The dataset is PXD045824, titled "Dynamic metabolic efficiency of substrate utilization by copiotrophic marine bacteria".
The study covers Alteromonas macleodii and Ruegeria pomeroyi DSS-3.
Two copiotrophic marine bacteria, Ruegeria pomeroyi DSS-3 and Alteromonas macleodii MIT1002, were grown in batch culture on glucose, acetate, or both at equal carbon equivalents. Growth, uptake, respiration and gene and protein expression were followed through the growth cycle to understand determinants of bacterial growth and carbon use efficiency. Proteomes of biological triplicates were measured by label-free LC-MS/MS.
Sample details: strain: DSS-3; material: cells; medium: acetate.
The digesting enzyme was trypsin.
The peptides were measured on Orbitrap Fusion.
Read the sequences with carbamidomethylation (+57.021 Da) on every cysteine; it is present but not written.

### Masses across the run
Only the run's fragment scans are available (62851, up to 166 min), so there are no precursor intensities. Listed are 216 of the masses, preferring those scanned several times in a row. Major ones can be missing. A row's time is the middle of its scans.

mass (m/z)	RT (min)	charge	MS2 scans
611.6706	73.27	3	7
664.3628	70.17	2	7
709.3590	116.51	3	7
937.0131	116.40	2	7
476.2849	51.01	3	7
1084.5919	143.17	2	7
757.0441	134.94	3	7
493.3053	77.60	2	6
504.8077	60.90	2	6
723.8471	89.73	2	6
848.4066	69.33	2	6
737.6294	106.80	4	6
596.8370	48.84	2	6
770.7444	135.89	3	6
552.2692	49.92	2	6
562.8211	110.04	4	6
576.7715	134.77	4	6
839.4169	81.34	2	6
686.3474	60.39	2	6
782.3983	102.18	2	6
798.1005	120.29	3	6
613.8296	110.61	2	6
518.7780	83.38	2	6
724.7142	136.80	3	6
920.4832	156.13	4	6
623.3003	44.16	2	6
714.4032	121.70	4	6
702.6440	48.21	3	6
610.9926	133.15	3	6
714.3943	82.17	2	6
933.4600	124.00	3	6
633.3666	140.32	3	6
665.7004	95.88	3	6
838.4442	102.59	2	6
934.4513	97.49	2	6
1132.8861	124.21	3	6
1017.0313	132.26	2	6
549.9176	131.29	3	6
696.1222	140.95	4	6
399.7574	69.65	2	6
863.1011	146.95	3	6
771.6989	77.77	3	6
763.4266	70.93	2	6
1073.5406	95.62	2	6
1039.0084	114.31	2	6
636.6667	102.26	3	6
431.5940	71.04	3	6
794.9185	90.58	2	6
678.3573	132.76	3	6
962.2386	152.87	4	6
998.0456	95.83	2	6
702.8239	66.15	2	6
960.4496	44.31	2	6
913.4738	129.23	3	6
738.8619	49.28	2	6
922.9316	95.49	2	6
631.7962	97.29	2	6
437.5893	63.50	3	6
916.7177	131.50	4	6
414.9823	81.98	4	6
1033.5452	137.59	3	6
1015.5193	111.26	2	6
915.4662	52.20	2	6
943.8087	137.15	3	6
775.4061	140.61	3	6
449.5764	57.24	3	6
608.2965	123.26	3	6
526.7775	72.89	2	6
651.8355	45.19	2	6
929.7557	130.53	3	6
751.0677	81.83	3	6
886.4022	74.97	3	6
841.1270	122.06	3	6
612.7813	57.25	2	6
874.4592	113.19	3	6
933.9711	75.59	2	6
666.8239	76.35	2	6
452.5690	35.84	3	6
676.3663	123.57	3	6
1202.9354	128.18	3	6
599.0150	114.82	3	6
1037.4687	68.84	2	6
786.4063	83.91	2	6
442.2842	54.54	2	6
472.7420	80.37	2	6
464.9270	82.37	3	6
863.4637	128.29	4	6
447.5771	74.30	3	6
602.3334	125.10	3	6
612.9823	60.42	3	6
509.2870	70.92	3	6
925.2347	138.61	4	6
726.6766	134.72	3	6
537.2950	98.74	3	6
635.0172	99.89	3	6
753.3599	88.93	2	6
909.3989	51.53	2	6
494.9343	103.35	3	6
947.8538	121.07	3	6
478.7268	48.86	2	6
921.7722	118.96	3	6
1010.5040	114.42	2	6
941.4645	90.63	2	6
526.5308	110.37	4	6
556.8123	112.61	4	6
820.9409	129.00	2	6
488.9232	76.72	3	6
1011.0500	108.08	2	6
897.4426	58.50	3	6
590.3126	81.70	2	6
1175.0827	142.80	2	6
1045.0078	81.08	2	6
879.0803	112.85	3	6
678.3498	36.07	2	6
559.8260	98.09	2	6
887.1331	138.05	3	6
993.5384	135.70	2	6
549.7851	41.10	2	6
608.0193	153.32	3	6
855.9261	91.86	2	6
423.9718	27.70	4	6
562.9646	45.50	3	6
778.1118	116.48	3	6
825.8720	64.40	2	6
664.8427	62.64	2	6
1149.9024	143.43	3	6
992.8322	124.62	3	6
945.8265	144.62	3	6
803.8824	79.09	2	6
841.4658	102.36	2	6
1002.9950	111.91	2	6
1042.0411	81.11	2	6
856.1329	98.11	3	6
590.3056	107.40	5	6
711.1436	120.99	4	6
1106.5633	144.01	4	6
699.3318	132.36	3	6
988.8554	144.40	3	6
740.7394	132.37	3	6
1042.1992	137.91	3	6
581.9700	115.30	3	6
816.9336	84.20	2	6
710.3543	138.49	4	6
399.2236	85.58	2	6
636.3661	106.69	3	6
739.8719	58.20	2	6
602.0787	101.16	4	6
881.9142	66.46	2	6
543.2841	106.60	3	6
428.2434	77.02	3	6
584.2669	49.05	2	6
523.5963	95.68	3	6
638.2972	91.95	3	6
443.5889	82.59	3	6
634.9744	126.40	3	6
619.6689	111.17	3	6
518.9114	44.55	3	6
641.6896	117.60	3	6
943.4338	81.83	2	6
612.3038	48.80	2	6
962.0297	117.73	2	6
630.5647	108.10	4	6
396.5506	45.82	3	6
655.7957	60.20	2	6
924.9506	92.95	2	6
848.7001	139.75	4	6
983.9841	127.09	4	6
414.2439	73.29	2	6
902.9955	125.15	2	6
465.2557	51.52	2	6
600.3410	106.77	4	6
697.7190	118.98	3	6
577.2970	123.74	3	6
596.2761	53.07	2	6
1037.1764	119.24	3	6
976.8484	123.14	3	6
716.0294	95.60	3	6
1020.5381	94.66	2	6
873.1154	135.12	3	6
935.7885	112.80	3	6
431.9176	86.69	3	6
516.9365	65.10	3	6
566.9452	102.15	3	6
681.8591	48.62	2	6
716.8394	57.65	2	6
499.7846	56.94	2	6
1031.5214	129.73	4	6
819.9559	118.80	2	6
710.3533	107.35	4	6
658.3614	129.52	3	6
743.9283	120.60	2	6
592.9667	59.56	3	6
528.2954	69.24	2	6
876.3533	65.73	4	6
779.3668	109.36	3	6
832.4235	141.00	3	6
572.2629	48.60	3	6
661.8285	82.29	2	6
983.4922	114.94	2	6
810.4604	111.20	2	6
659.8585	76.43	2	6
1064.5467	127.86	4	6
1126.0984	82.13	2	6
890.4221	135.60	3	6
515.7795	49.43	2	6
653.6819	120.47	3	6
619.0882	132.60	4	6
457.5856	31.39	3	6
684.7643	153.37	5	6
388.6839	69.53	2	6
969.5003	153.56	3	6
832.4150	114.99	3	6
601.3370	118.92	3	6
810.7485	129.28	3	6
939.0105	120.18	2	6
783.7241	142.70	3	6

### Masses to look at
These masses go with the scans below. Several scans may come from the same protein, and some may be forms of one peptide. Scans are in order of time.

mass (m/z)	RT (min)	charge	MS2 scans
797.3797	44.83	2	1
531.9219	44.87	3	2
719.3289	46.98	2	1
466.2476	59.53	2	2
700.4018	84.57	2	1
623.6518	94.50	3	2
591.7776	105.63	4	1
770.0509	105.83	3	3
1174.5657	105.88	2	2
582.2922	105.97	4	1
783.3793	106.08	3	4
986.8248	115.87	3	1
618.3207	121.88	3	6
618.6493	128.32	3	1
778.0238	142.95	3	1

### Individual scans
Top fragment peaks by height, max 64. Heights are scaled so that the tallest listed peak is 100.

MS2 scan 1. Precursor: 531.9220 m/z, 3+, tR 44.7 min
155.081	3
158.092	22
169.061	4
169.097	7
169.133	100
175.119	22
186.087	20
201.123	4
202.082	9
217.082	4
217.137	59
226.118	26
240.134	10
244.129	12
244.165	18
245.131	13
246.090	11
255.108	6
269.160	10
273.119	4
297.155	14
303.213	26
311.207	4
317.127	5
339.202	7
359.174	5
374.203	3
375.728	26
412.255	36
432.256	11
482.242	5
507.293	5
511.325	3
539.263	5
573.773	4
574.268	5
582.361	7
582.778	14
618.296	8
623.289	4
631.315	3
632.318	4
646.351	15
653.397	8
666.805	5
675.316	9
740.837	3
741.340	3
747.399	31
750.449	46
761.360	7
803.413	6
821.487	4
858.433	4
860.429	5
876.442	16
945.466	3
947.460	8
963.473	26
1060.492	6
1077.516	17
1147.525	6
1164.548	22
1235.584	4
Interpretation: LMNASNSETDVEKR - 0.99
Source protein: Oligopeptide/dipeptide ABC transporter, periplasmic substrate-binding protein (SPO3774, Q5LLZ1)
Peak labels:
- y1, 175.12
- y2, 303.21
- y3, 432.26
- y5, 646.35
- y6, 747.40
- y6++, 374.20
- y7, 876.44
- y8, 963.47
- y8++, 482.24
- y9, 1077.52
- y9++, 539.26
- y10, 1164.55
- y10++, 582.78
- y11, 1235.58
- y11++, 618.30
- y12++, 675.32
- y13++, 740.84
- b2, 245.13
- b3, 359.17
- y1-NH3, 158.09
- y7-H2O, 858.43
- y8-H2O, 945.47
- y9-NH3, 1060.49
- y10-NH3, 1147.53
- y10-H2O++, 573.77
- y10-NH3++, 574.27
- y12-NH3++, 666.81
- a2, 217.14
- int NA, 186.09
- int SN, 202.08
- int SE, 217.08
- int MN, 246.09
- int NAS-H2O, 255.11
- int NAS, 273.12
- int MNA, 317.13
- y13++ M+1, 741.34
Apparently also in the isolation window: AATAPAAVPAPK [z=2] - b3 244.13, y2 244.17, y4 412.26, y5 511.33, y6 582.36, y7 653.40, y8 750.45, y9 821.49

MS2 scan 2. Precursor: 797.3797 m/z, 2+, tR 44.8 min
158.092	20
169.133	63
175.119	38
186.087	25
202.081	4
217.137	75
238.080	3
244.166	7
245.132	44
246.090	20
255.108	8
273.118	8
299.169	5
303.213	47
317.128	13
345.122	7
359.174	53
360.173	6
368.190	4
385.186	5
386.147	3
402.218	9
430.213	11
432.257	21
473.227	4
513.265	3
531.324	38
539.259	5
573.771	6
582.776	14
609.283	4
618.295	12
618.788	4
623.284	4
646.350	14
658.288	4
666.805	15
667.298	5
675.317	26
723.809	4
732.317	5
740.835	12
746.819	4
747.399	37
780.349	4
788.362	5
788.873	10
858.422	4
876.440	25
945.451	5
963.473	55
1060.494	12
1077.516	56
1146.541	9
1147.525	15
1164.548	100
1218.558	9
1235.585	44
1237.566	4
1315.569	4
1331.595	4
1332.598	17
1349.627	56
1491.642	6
Same neutral mass as scan 1, in a different charge state and at about the same time. Recurring here: that scan's y9, y9++, y10, y10++, y11, y11++, y12++ and y13++.
Interpretation: LMNASNSETDVEKR - 0.99
Source protein: Oligopeptide/dipeptide ABC transporter, periplasmic substrate-binding protein (SPO3774, Q5LLZ1)
Peak labels:
- y1, 175.12
- y2, 303.21
- y3, 432.26
- y4, 531.32
- y5, 646.35
- y6, 747.40
- y7, 876.44
- y8, 963.47
- y9, 1077.52
- y9++, 539.26
- y10, 1164.55
- y10++, 582.78
- y11, 1235.59
- y11++, 618.30
- y12, 1349.63
- y12++, 675.32
- y13++, 740.84
- b2, 245.13
- b3, 359.17
- b4, 430.21
- y1-NH3, 158.09
- y7-H2O, 858.42
- y9-NH3, 1060.49
- y10-H2O, 1146.54
- y10-NH3, 1147.53
- y10-H2O++, 573.77
- y11-NH3, 1218.56
- y12-NH3, 1332.60
- y12-NH3++, 666.81
- y13-NH3++, 732.32
- a2, 217.14
- a4, 402.22
- parent-NH3++, 788.87
- int NA, 186.09
- int SN, 202.08
- int MN, 246.09
- int NAS-H2O, 255.11
- int NAS, 273.12
- int MNA, 317.13

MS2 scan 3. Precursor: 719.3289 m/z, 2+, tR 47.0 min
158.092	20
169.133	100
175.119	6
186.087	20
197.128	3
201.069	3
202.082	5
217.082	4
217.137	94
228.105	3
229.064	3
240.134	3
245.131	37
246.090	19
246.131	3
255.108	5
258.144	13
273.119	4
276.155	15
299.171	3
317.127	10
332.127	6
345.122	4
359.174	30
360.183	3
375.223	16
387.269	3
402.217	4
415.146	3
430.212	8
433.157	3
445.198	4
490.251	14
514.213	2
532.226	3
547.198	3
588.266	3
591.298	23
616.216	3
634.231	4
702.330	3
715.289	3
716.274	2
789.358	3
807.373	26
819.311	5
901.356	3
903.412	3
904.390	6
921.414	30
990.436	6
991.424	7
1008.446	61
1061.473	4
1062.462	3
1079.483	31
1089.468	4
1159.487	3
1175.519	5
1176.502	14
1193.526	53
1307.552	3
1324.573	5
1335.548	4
Relative to scan 1, this peptide measures about 156.10 Da lighter. The peaks in common include scan 1's b2 and b3. Moved by the same mass: scan 1's y3 to 276.16 (y2 here), y5 to 490.25 (y4 here), y6 to 591.30 (y5 here), y8 to 807.37 (y7 here), y9 to 921.41 (y8 here).
Interpretation: LMNASNSETDVEK - 0.99
Source protein: Oligopeptide/dipeptide ABC transporter, periplasmic substrate-binding protein (SPO3774, Q5LLZ1)
Peak labels:
- y2, 276.16
- y3, 375.22
- y4, 490.25
- y5, 591.30
- y7, 807.37
- y8, 921.41
- y9, 1008.45
- y10, 1079.48
- y11, 1193.53
- y12, 1324.57
- b2, 245.13
- b3, 359.17
- b4, 430.21
- y2-H2O, 258.14
- y6-H2O, 702.33
- y7-H2O, 789.36
- y8-H2O, 903.41
- y8-NH3, 904.39
- y9-H2O, 990.44
- y9-NH3, 991.42
- y10-H2O, 1061.47
- y10-NH3, 1062.46
- y11-H2O, 1175.52
- y11-NH3, 1176.50
- y11-H2O++, 588.27
- a2, 217.14
- a4, 402.22
- int NA-CO, 158.09
- int NA, 186.09
- int SN, 202.08
- int SE, 217.08
- int MN, 246.09
- int NAS-H2O, 255.11
- int NAS, 273.12
- int MNA, 317.13
- int SETD, 433.16

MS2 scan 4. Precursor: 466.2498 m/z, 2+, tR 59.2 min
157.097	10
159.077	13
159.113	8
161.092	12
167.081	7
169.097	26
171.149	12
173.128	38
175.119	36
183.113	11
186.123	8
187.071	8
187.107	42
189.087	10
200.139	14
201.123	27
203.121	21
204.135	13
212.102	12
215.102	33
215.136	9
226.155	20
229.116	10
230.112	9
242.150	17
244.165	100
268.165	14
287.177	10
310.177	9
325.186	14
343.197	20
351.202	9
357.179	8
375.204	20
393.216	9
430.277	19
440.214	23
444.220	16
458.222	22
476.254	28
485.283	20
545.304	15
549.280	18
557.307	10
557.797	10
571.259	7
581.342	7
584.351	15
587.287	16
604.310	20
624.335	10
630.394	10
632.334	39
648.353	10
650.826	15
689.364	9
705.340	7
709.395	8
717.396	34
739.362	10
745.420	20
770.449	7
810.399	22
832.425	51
Interpretation: VDLQTMPK - 0.99
Source protein: Oligopeptide/dipeptide ABC transporter, periplasmic substrate-binding protein (SPO3774, Q5LLZ1)
Peak labels:
- y2, 244.17
- y3, 375.20
- y4, 476.25
- y5, 604.31
- y6, 717.40
- y7, 832.43
- b2, 215.10
- y2-H2O, 226.16
- y5-NH3, 587.29
- b3-H2O, 310.18
- a2, 187.11
- int LQT-H2O, 325.19
- int LQT, 343.20
- int DLQ, 357.18
- int DLQT, 458.22
Apparently also in the isolation window: VVRPEQMIGPRD [z=3] - y4 444.22, y5 557.31, b5 581.34, b6 709.40

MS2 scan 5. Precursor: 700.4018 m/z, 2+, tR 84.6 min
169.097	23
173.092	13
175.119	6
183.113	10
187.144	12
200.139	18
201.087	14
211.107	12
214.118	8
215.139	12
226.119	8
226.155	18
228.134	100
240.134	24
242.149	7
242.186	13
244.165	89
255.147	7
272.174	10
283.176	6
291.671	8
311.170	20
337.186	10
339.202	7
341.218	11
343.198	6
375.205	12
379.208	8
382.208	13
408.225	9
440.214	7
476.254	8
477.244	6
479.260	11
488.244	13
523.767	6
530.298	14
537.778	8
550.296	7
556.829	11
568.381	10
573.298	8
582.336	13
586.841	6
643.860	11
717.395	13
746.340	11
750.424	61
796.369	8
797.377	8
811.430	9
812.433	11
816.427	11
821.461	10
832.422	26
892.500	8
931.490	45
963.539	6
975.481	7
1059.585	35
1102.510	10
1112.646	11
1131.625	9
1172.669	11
Against scan 4, this peptide measures about 468.30 Da heavier. Shared peaks include scan 4's y2, y3, y4, y6 and y7.
Interpretation: INIKVDLQTMPK - 0.99
Source protein: Oligopeptide/dipeptide ABC transporter, periplasmic substrate-binding protein (SPO3774, Q5LLZ1)
Peak labels:
- y2, 244.17
- y3, 375.21
- y4, 476.25
- y6, 717.40
- y7, 832.42
- y8, 931.49
- y9, 1059.59
- y9++, 530.30
- y10, 1172.67
- y10++, 586.84
- y11++, 643.86
- b2, 228.13
- b3, 341.22
- b5, 568.38
- y2-H2O, 226.16
- b2-NH3, 211.11
- a2, 200.14
- int LQ, 242.15
- int IK, 242.19
- int KVD, 343.20

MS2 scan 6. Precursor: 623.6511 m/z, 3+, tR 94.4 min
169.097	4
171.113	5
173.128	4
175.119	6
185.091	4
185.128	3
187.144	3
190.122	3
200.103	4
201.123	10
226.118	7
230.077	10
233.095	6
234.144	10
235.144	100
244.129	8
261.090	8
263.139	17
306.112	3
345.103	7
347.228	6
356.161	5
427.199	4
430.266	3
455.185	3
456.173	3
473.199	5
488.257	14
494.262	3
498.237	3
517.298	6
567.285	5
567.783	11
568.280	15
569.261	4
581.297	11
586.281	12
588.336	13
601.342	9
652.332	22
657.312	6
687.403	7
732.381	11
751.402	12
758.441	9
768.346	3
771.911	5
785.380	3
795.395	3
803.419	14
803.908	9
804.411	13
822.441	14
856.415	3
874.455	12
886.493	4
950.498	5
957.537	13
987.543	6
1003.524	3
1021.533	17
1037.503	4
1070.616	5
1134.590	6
Interpretation: YVNDDKIAQAVASM[Oxidation]LSK - 0.99
Source protein: Oligopeptide/dipeptide ABC transporter, periplasmic substrate-binding protein (SPO3774, Q5LLZ1)
Peak labels:
- y2, 234.14
- y3, 347.23
- y4, 494.26
- y5, 581.30
- y6, 652.33
- y7, 751.40
- y8, 822.44
- y9, 950.50
- y10, 1021.53
- y15++, 803.91
- b2, 263.14
- y4-CH4SO, 430.27
- y5-CH4SO, 517.30
- y6-CH4SO, 588.34
- y7-CH4SO, 687.40
- y8-CH4SO, 758.44
- y9-CH4SO, 886.49
- y10-CH4SO, 957.54
- y10-H2O, 1003.52
- y11-CH4SO, 1070.62
- y15-CH4SO++, 771.91
- y15-NH3++, 795.40
- a2, 235.14
- int AV, 171.11
- int LS-CO, 173.13
- int IA, 185.13
- int AQ, 200.10
- int LS, 201.12
- int ND, 230.08
- int DK, 244.13
- int ASM[Oxidation], 306.11
- int NDD, 345.10
- int NDDK, 473.20
- y15++ M+1, 804.41
Apparently also in the isolation window: EMLAAMLGAQGR [z=2] - y1 175.12, b2 261.09, y5 488.26, y6 601.34, y7 732.38, y8 803.42, y9 874.46, y10 987.54

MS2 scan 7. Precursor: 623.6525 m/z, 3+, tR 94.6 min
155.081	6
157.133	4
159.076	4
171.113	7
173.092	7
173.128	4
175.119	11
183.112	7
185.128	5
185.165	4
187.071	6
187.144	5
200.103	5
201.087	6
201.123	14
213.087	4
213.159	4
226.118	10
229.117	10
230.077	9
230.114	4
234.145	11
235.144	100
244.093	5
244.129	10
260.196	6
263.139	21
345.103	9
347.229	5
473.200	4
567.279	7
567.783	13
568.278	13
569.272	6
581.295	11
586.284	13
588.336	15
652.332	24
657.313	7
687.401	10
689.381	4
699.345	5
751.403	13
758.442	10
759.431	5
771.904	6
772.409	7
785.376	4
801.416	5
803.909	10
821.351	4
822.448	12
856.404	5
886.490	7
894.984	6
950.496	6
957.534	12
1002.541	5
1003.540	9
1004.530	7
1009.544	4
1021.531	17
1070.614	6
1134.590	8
The same precursor as scan 6 and at about the same time. The peaks in common include scan 6's y2, y3, y5, y6, y7, y9, y10 and y15++.
Interpretation: YVNDDKIAQAVASM[Oxidation]LSK - 0.99
Source protein: Oligopeptide/dipeptide ABC transporter, periplasmic substrate-binding protein (SPO3774, Q5LLZ1)
Peak labels:
- y2, 234.15
- y3, 347.23
- y5, 581.30
- y6, 652.33
- y7, 751.40
- y9, 950.50
- y10, 1021.53
- y15++, 803.91
- b2, 263.14
- y6-CH4SO, 588.34
- y7-CH4SO, 687.40
- y8-CH4SO, 758.44
- y10-CH4SO, 957.53
- y11-CH4SO, 1070.61
- y15-CH4SO++, 771.90
- a2, 235.14
- int IA-CO, 157.13
- int AS, 159.08
- int AV, 171.11
- int LS-CO, 173.13
- int LS-H2O, 183.11
- int IA, 185.13
- int AQ, 200.10
- int LS, 201.12
- int ND, 230.08
- int DK, 244.13
- int NDD, 345.10
- int NDDK, 473.20
- y15-CH4SO++ M+1, 772.41

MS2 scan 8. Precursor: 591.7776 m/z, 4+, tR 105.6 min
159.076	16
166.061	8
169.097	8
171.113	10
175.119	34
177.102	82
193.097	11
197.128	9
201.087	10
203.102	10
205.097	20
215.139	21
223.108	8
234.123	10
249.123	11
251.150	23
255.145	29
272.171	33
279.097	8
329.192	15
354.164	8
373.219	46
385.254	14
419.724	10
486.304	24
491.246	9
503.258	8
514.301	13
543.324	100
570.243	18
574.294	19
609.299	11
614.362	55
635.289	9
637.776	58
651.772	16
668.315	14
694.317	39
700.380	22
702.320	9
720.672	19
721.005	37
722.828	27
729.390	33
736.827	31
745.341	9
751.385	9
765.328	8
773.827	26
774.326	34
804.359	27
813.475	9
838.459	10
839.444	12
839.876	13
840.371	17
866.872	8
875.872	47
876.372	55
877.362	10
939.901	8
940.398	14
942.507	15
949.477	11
Interpretation: unidentified

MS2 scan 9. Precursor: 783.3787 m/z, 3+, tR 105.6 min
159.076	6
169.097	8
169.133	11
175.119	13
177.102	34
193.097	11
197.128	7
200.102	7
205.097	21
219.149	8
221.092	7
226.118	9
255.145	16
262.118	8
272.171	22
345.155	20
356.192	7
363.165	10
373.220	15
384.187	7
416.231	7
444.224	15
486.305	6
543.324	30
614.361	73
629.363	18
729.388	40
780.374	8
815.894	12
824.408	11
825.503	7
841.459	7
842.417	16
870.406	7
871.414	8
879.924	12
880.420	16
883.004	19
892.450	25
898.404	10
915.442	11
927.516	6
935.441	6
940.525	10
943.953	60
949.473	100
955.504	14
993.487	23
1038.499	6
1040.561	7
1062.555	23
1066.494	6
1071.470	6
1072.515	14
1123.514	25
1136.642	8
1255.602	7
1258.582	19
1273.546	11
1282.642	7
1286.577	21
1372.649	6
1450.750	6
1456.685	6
Interpretation: no reliable match

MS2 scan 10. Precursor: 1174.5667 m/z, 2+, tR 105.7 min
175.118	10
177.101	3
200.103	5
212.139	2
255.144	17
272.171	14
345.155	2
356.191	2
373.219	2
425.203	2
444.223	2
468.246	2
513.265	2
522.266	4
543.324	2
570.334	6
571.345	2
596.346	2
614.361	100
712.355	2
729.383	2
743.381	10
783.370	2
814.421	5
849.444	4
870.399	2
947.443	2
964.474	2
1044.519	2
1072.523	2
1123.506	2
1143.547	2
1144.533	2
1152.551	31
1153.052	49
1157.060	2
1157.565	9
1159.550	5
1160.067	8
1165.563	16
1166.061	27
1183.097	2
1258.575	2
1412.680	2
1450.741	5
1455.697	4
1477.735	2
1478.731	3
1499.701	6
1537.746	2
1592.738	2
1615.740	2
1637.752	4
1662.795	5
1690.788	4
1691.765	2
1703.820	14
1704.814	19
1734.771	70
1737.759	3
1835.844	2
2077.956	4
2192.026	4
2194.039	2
Interpretation: no reliable match

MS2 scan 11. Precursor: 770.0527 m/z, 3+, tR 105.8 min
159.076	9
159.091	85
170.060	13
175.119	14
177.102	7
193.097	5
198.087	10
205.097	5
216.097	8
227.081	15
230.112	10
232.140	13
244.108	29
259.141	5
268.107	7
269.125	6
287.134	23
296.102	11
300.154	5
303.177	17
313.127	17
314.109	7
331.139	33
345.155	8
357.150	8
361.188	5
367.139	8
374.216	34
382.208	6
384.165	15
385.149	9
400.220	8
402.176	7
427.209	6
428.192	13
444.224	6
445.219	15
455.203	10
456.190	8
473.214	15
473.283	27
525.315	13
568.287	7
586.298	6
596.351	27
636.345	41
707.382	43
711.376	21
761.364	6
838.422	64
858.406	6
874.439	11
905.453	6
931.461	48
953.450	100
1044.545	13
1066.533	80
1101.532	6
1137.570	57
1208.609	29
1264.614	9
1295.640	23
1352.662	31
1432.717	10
Interpretation: GFGTVGAQASPAGYLGYDAGLT[Dehydrated]PR - 0.35; alternatively anything else - 0.65
Source protein: Oligopeptide/dipeptide ABC transporter, periplasmic substrate-binding protein (SPO3774, Q5LLZ1), if the peptide is right
Peak labels:
- y1, 175.12
- y5, 525.32
- y6, 596.35
- y7, 711.38
- y8, 874.44
- y9, 931.46
- y10, 1044.55
- y14, 1432.72
- b2, 205.10
- b13, 1101.53
- b3-H2O, 244.11
- b4-H2O, 345.16
- b5-H2O, 444.22
- b10-H2O, 858.41
- a2, 177.10

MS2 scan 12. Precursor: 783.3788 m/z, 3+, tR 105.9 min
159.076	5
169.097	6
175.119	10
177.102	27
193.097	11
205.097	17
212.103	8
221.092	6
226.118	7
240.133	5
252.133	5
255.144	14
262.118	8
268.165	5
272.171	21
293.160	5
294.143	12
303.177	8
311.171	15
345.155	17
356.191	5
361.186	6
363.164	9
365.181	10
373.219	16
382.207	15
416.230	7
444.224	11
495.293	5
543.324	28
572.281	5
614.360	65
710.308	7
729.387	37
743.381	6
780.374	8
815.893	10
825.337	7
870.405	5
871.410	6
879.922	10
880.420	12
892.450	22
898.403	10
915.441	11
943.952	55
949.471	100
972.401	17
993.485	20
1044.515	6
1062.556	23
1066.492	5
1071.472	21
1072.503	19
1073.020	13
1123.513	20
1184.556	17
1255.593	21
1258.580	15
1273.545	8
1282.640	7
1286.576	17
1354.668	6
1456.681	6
Interpretation: no confident match

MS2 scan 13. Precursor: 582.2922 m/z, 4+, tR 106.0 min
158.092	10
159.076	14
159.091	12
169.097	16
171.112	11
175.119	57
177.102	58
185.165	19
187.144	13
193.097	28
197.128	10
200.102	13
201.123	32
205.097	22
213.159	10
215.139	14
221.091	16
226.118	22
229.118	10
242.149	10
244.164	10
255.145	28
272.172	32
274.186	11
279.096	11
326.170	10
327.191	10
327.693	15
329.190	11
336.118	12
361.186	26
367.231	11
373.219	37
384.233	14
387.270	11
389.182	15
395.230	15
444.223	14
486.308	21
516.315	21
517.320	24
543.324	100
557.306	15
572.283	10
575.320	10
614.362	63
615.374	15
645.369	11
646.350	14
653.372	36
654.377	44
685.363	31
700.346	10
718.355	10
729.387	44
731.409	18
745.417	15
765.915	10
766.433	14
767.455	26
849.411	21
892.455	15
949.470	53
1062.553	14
Interpretation: GFGTVGAQASPAGYLGYDAGLTPR - 0.99
Source protein: Oligopeptide/dipeptide ABC transporter, periplasmic substrate-binding protein (SPO3774, Q5LLZ1)
Peak labels:
- y1, 175.12
- y2, 272.17
- y3, 373.22
- y4, 486.31
- y5, 543.32
- y6, 614.36
- y7, 729.39
- y8, 892.46
- y9, 949.47
- y10, 1062.55
- b2, 205.10
- b8, 718.36
- y1-NH3, 158.09
- y2-NH3, 255.15
- b5-H2O, 444.22
- b7-H2O, 572.28
- b8-H2O, 700.35
- a2, 177.10
- int GT, 159.08
- int PA, 169.10
- int LG, 171.11
- int LT-CO, 187.14
- int GY-CO, 193.10
- int LT-H2O, 197.13
- int AQ, 200.10
- int TV, 201.12
- int LT, 215.14
- int GY, 221.09
- int PAG, 226.12
- int AGL, 242.15
- int YD, 279.10
- int GYD, 336.12
- int PAGY, 389.18

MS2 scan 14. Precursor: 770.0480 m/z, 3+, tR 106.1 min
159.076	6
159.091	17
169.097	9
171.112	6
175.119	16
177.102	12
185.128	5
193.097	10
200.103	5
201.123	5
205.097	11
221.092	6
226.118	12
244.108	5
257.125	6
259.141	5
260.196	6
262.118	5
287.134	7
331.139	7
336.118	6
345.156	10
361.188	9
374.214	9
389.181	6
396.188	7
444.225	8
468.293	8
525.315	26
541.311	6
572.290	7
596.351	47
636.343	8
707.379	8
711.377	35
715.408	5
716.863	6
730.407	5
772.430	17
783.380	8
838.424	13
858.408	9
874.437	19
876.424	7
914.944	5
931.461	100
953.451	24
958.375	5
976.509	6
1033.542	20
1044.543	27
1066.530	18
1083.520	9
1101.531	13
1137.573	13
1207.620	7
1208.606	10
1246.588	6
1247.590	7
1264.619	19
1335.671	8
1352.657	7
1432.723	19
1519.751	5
Against scan 13, the neutral mass is about 18.02 Da lighter. Shared peaks include scan 13's b2 and y1. Shifted by that mass: that scan's y4 to 468.29, y5 to 525.32, y6 to 596.35, y7 to 711.38, y8 to 874.44.
Interpretation: GFGTVGAQASPAGYLGYDAGLT[Dehydrated]PR - 0.85; alternatively anything else - 0.15
Source protein: Oligopeptide/dipeptide ABC transporter, periplasmic substrate-binding protein (SPO3774, Q5LLZ1)
Peak labels:
- y1, 175.12
- y4, 468.29
- y5, 525.32
- y6, 596.35
- y7, 711.38
- y8, 874.44
- y9, 931.46
- y10, 1044.54
- y11, 1207.62
- y13, 1335.67
- y14, 1432.72
- y14++, 716.86
- y15, 1519.75
- b2, 205.10
- b3, 262.12
- b10, 876.42
- b13, 1101.53
- y19-H2O++, 914.94
- b3-H2O, 244.11
- b4-H2O, 345.16
- b5-H2O, 444.23
- b10-H2O, 858.41
- b13-H2O, 1083.52
- b14-H2O, 1246.59
- a2, 177.10
- int GT, 159.08
- int PA, 169.10
- int LG, 171.11
- int GY-CO, 193.10
- int AQ, 200.10
- int TV, 201.12
- int GY, 221.09
- int PAG, 226.12
- int GAQ, 257.13
- int QAS, 287.13
- int GYD, 336.12
- int PAGY, 389.18
- b14-H2O M+1, 1247.59

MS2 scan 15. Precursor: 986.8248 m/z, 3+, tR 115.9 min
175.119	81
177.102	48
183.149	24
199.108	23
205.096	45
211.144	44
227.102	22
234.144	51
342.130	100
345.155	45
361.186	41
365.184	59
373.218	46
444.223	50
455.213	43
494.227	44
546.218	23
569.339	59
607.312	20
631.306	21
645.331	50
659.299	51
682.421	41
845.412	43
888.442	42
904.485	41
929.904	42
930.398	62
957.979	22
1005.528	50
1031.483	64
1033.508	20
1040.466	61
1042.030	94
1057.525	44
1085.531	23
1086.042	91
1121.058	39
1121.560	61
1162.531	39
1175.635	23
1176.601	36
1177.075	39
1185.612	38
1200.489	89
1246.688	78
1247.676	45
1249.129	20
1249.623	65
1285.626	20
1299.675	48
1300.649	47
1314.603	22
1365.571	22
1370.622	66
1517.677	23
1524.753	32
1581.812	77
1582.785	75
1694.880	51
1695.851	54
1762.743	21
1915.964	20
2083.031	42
Relative to scan 13, the neutral mass is about 632.31 Da heavier. Shared peaks include scan 13's b2. Shifted by that mass: that scan's y2 to 904.49 (y7 here), y3 to 1005.53 (y8 here), y5 to 1175.64 (y10 here), y6 to 1246.69 (y11 here), y8 to 1524.75 (y13 here).
Interpretation: GFGTVGAQASPAGYLGYDAGLTPRFDLEK - 0.99
Source protein: Oligopeptide/dipeptide ABC transporter, periplasmic substrate-binding protein (SPO3774, Q5LLZ1)
Peak labels:
- y7, 904.49
- y8, 1005.53
- y10, 1175.64
- y11, 1246.69
- y13, 1524.75
- y14, 1581.81
- y15, 1694.88
- y17++, 957.98
- y19, 2083.03
- y19++, 1042.03
- y20++, 1085.53
- y21++, 1121.06
- y24++, 1249.13
- b2, 205.10
- b26++, 1285.63
- y19-NH3++, 1033.51
- y22-NH3++, 1176.60
- b4-H2O, 345.16
- b5-H2O, 444.22
- a2, 177.10
- y21++ M+1, 1121.56

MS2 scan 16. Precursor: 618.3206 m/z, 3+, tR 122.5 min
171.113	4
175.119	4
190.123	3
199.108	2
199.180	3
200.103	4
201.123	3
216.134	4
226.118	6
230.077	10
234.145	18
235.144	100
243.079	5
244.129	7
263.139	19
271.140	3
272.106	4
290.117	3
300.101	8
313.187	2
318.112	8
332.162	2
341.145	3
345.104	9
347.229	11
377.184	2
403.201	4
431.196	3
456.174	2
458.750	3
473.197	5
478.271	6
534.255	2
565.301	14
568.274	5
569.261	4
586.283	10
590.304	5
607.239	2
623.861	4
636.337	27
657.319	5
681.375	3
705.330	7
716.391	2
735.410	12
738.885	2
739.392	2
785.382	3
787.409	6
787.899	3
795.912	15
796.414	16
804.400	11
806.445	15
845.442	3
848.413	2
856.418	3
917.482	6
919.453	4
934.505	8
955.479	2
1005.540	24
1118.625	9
Relative to scan 6, this peptide measures about 15.99 Da lighter. Recurring here: that scan's b2, y2 and y3. Moved by the same mass: scan 6's y4 to 478.27, y5 to 565.30, y6 to 636.34, y7 to 735.41, y8 to 806.45.
Interpretation: YVNDDKIAQAVASMLSK - 0.99
Source protein: Oligopeptide/dipeptide ABC transporter, periplasmic substrate-binding protein (SPO3774, Q5LLZ1)
Peak labels:
- y2, 234.15
- y3, 347.23
- y4, 478.27
- y5, 565.30
- y6, 636.34
- y7, 735.41
- y8, 806.45
- y9, 934.51
- y10, 1005.54
- y11, 1118.63
- y12++, 623.86
- y13++, 681.38
- y14++, 738.89
- y15++, 795.91
- y16++, 845.44
- b2, 263.14
- b3, 377.18
- b5, 607.24
- b7, 848.41
- b8, 919.45
- y2-H2O, 216.13
- y9-NH3, 917.48
- y9-H2O++, 458.75
- a2, 235.14
- int AV, 171.11
- int AQ, 200.10
- int LS, 201.12
- int ND, 230.08
- int DK, 244.13
- int AQA, 271.14
- int ASM-H2O, 272.11
- int ASM, 290.12
- int IAQ, 313.19
- int SML, 332.16
- int NDD, 345.10
- int ASML, 403.20
- int NDDK, 473.20
- y14++ M+1, 739.39
- y15++ M+1, 796.41

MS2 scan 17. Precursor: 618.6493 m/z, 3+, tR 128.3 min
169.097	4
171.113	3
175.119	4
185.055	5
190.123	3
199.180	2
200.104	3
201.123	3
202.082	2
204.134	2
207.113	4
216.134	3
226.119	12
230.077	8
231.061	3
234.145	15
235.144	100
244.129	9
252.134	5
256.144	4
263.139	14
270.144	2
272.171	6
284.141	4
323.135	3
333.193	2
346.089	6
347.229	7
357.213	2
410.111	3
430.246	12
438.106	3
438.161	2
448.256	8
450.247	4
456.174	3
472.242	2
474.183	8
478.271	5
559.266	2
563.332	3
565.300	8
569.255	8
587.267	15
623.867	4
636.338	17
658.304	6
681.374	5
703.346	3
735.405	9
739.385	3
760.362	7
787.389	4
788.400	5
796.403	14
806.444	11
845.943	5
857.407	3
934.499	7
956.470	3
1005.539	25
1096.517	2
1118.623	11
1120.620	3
Relative to scan 16, the neutral mass is about 0.99 Da heavier. Shared peaks include that scan's y6, y7, y8, y9, y10, y11, y12++ and y13++. Moved by the same mass, divided by the ion's charge: scan 16's y15++ to 796.40, y16++ to 845.94.
Interpretation: YVN[Deamidated]DDKIAQAVASMLSK - 0.90
Source protein: Oligopeptide/dipeptide ABC transporter, periplasmic substrate-binding protein (SPO3774, Q5LLZ1)
Peak labels:
- y2, 234.15
- y3, 347.23
- y4, 478.27
- y5, 565.30
- y6, 636.34
- y7, 735.41
- y8, 806.44
- y9, 934.50
- y10, 1005.54
- y11, 1118.62
- y12++, 623.87
- y13++, 681.37
- y15++, 796.40
- y16++, 845.94
- b2, 263.14
- y2-H2O, 216.13
- a2, 235.14
- int AV, 171.11
- int AQ, 200.10
- int LS, 201.12
- int N[Deamidated]D, 231.06
- int DK, 244.13
- int N[Deamidated]DD, 346.09
- int DKI, 357.21
- int DDKI, 472.24
- int N[Deamidated]DDK, 474.18

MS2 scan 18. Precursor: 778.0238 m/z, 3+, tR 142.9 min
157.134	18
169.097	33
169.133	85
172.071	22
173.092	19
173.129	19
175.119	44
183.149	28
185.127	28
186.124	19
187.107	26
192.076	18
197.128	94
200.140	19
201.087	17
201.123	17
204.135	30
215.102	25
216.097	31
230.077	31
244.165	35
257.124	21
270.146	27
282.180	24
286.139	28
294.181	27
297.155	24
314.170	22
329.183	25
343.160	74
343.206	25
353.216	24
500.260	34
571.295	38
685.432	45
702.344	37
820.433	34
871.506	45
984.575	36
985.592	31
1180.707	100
Interpretation: ALMAEAGYADGFSITMMAPNNR with an M+1 precursor - 0.60; alternatively anything else - 0.40
Source protein: Oligopeptide/dipeptide ABC transporter, periplasmic substrate-binding protein (SPO3774, Q5LLZ1), if the peptide is right
Peak labels:
- y1, 175.12
- y4, 500.26
- y5, 571.30
- y6, 702.34
- b2, 185.13
- y6-NH3++, 343.16
- a2, 157.13

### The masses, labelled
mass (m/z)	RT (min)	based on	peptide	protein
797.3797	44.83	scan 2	LMNASNSETDVEKR	Oligopeptide/dipeptide ABC transporter, periplasmic substrate-binding protein (Q5LLZ1)
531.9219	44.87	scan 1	LMNASNSETDVEKR	Oligopeptide/dipeptide ABC transporter, periplasmic substrate-binding protein (Q5LLZ1)
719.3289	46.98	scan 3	LMNASNSETDVEK	Oligopeptide/dipeptide ABC transporter, periplasmic substrate-binding protein (Q5LLZ1)
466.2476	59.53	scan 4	VDLQTMPK	Oligopeptide/dipeptide ABC transporter, periplasmic substrate-binding protein (Q5LLZ1)
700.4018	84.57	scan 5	INIKVDLQTMPK	Oligopeptide/dipeptide ABC transporter, periplasmic substrate-binding protein (Q5LLZ1)
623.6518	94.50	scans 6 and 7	YVNDDKIAQAVASM[Oxidation]LSK	Oligopeptide/dipeptide ABC transporter, periplasmic substrate-binding protein (Q5LLZ1)
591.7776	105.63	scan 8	unassigned	-
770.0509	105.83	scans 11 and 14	GFGTVGAQASPAGYLGYDAGLT[Dehydrated]PR	Oligopeptide/dipeptide ABC transporter, periplasmic substrate-binding protein (Q5LLZ1)
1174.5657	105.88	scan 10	unassigned	-
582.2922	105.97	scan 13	GFGTVGAQASPAGYLGYDAGLTPR	Oligopeptide/dipeptide ABC transporter, periplasmic substrate-binding protein (Q5LLZ1)
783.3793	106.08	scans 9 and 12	unassigned	-
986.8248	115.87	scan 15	GFGTVGAQASPAGYLGYDAGLTPRFDLEK	Oligopeptide/dipeptide ABC transporter, periplasmic substrate-binding protein (Q5LLZ1)
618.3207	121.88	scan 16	YVNDDKIAQAVASMLSK	Oligopeptide/dipeptide ABC transporter, periplasmic substrate-binding protein (Q5LLZ1)
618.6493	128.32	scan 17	YVN[Deamidated]DDKIAQAVASMLSK	Oligopeptide/dipeptide ABC transporter, periplasmic substrate-binding protein (Q5LLZ1)
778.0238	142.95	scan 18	ALMAEAGYADGFSITMMAPNNR with an M+1 precursor (uncertain)	Oligopeptide/dipeptide ABC transporter, periplasmic substrate-binding protein (Q5LLZ1), if the peptide is right

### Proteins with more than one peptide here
- Scans 1, 2, 3, 4, 5, 6, 7, 13, 14, 15, 16 and 17: 7 peptides of Oligopeptide/dipeptide ABC transporter, periplasmic substrate-binding protein (SPO3774, Q5LLZ1). These scans cover residues 313-341, 366-394 and 453-466 of its 519 residues. Scans 11 and 18 may belong here too.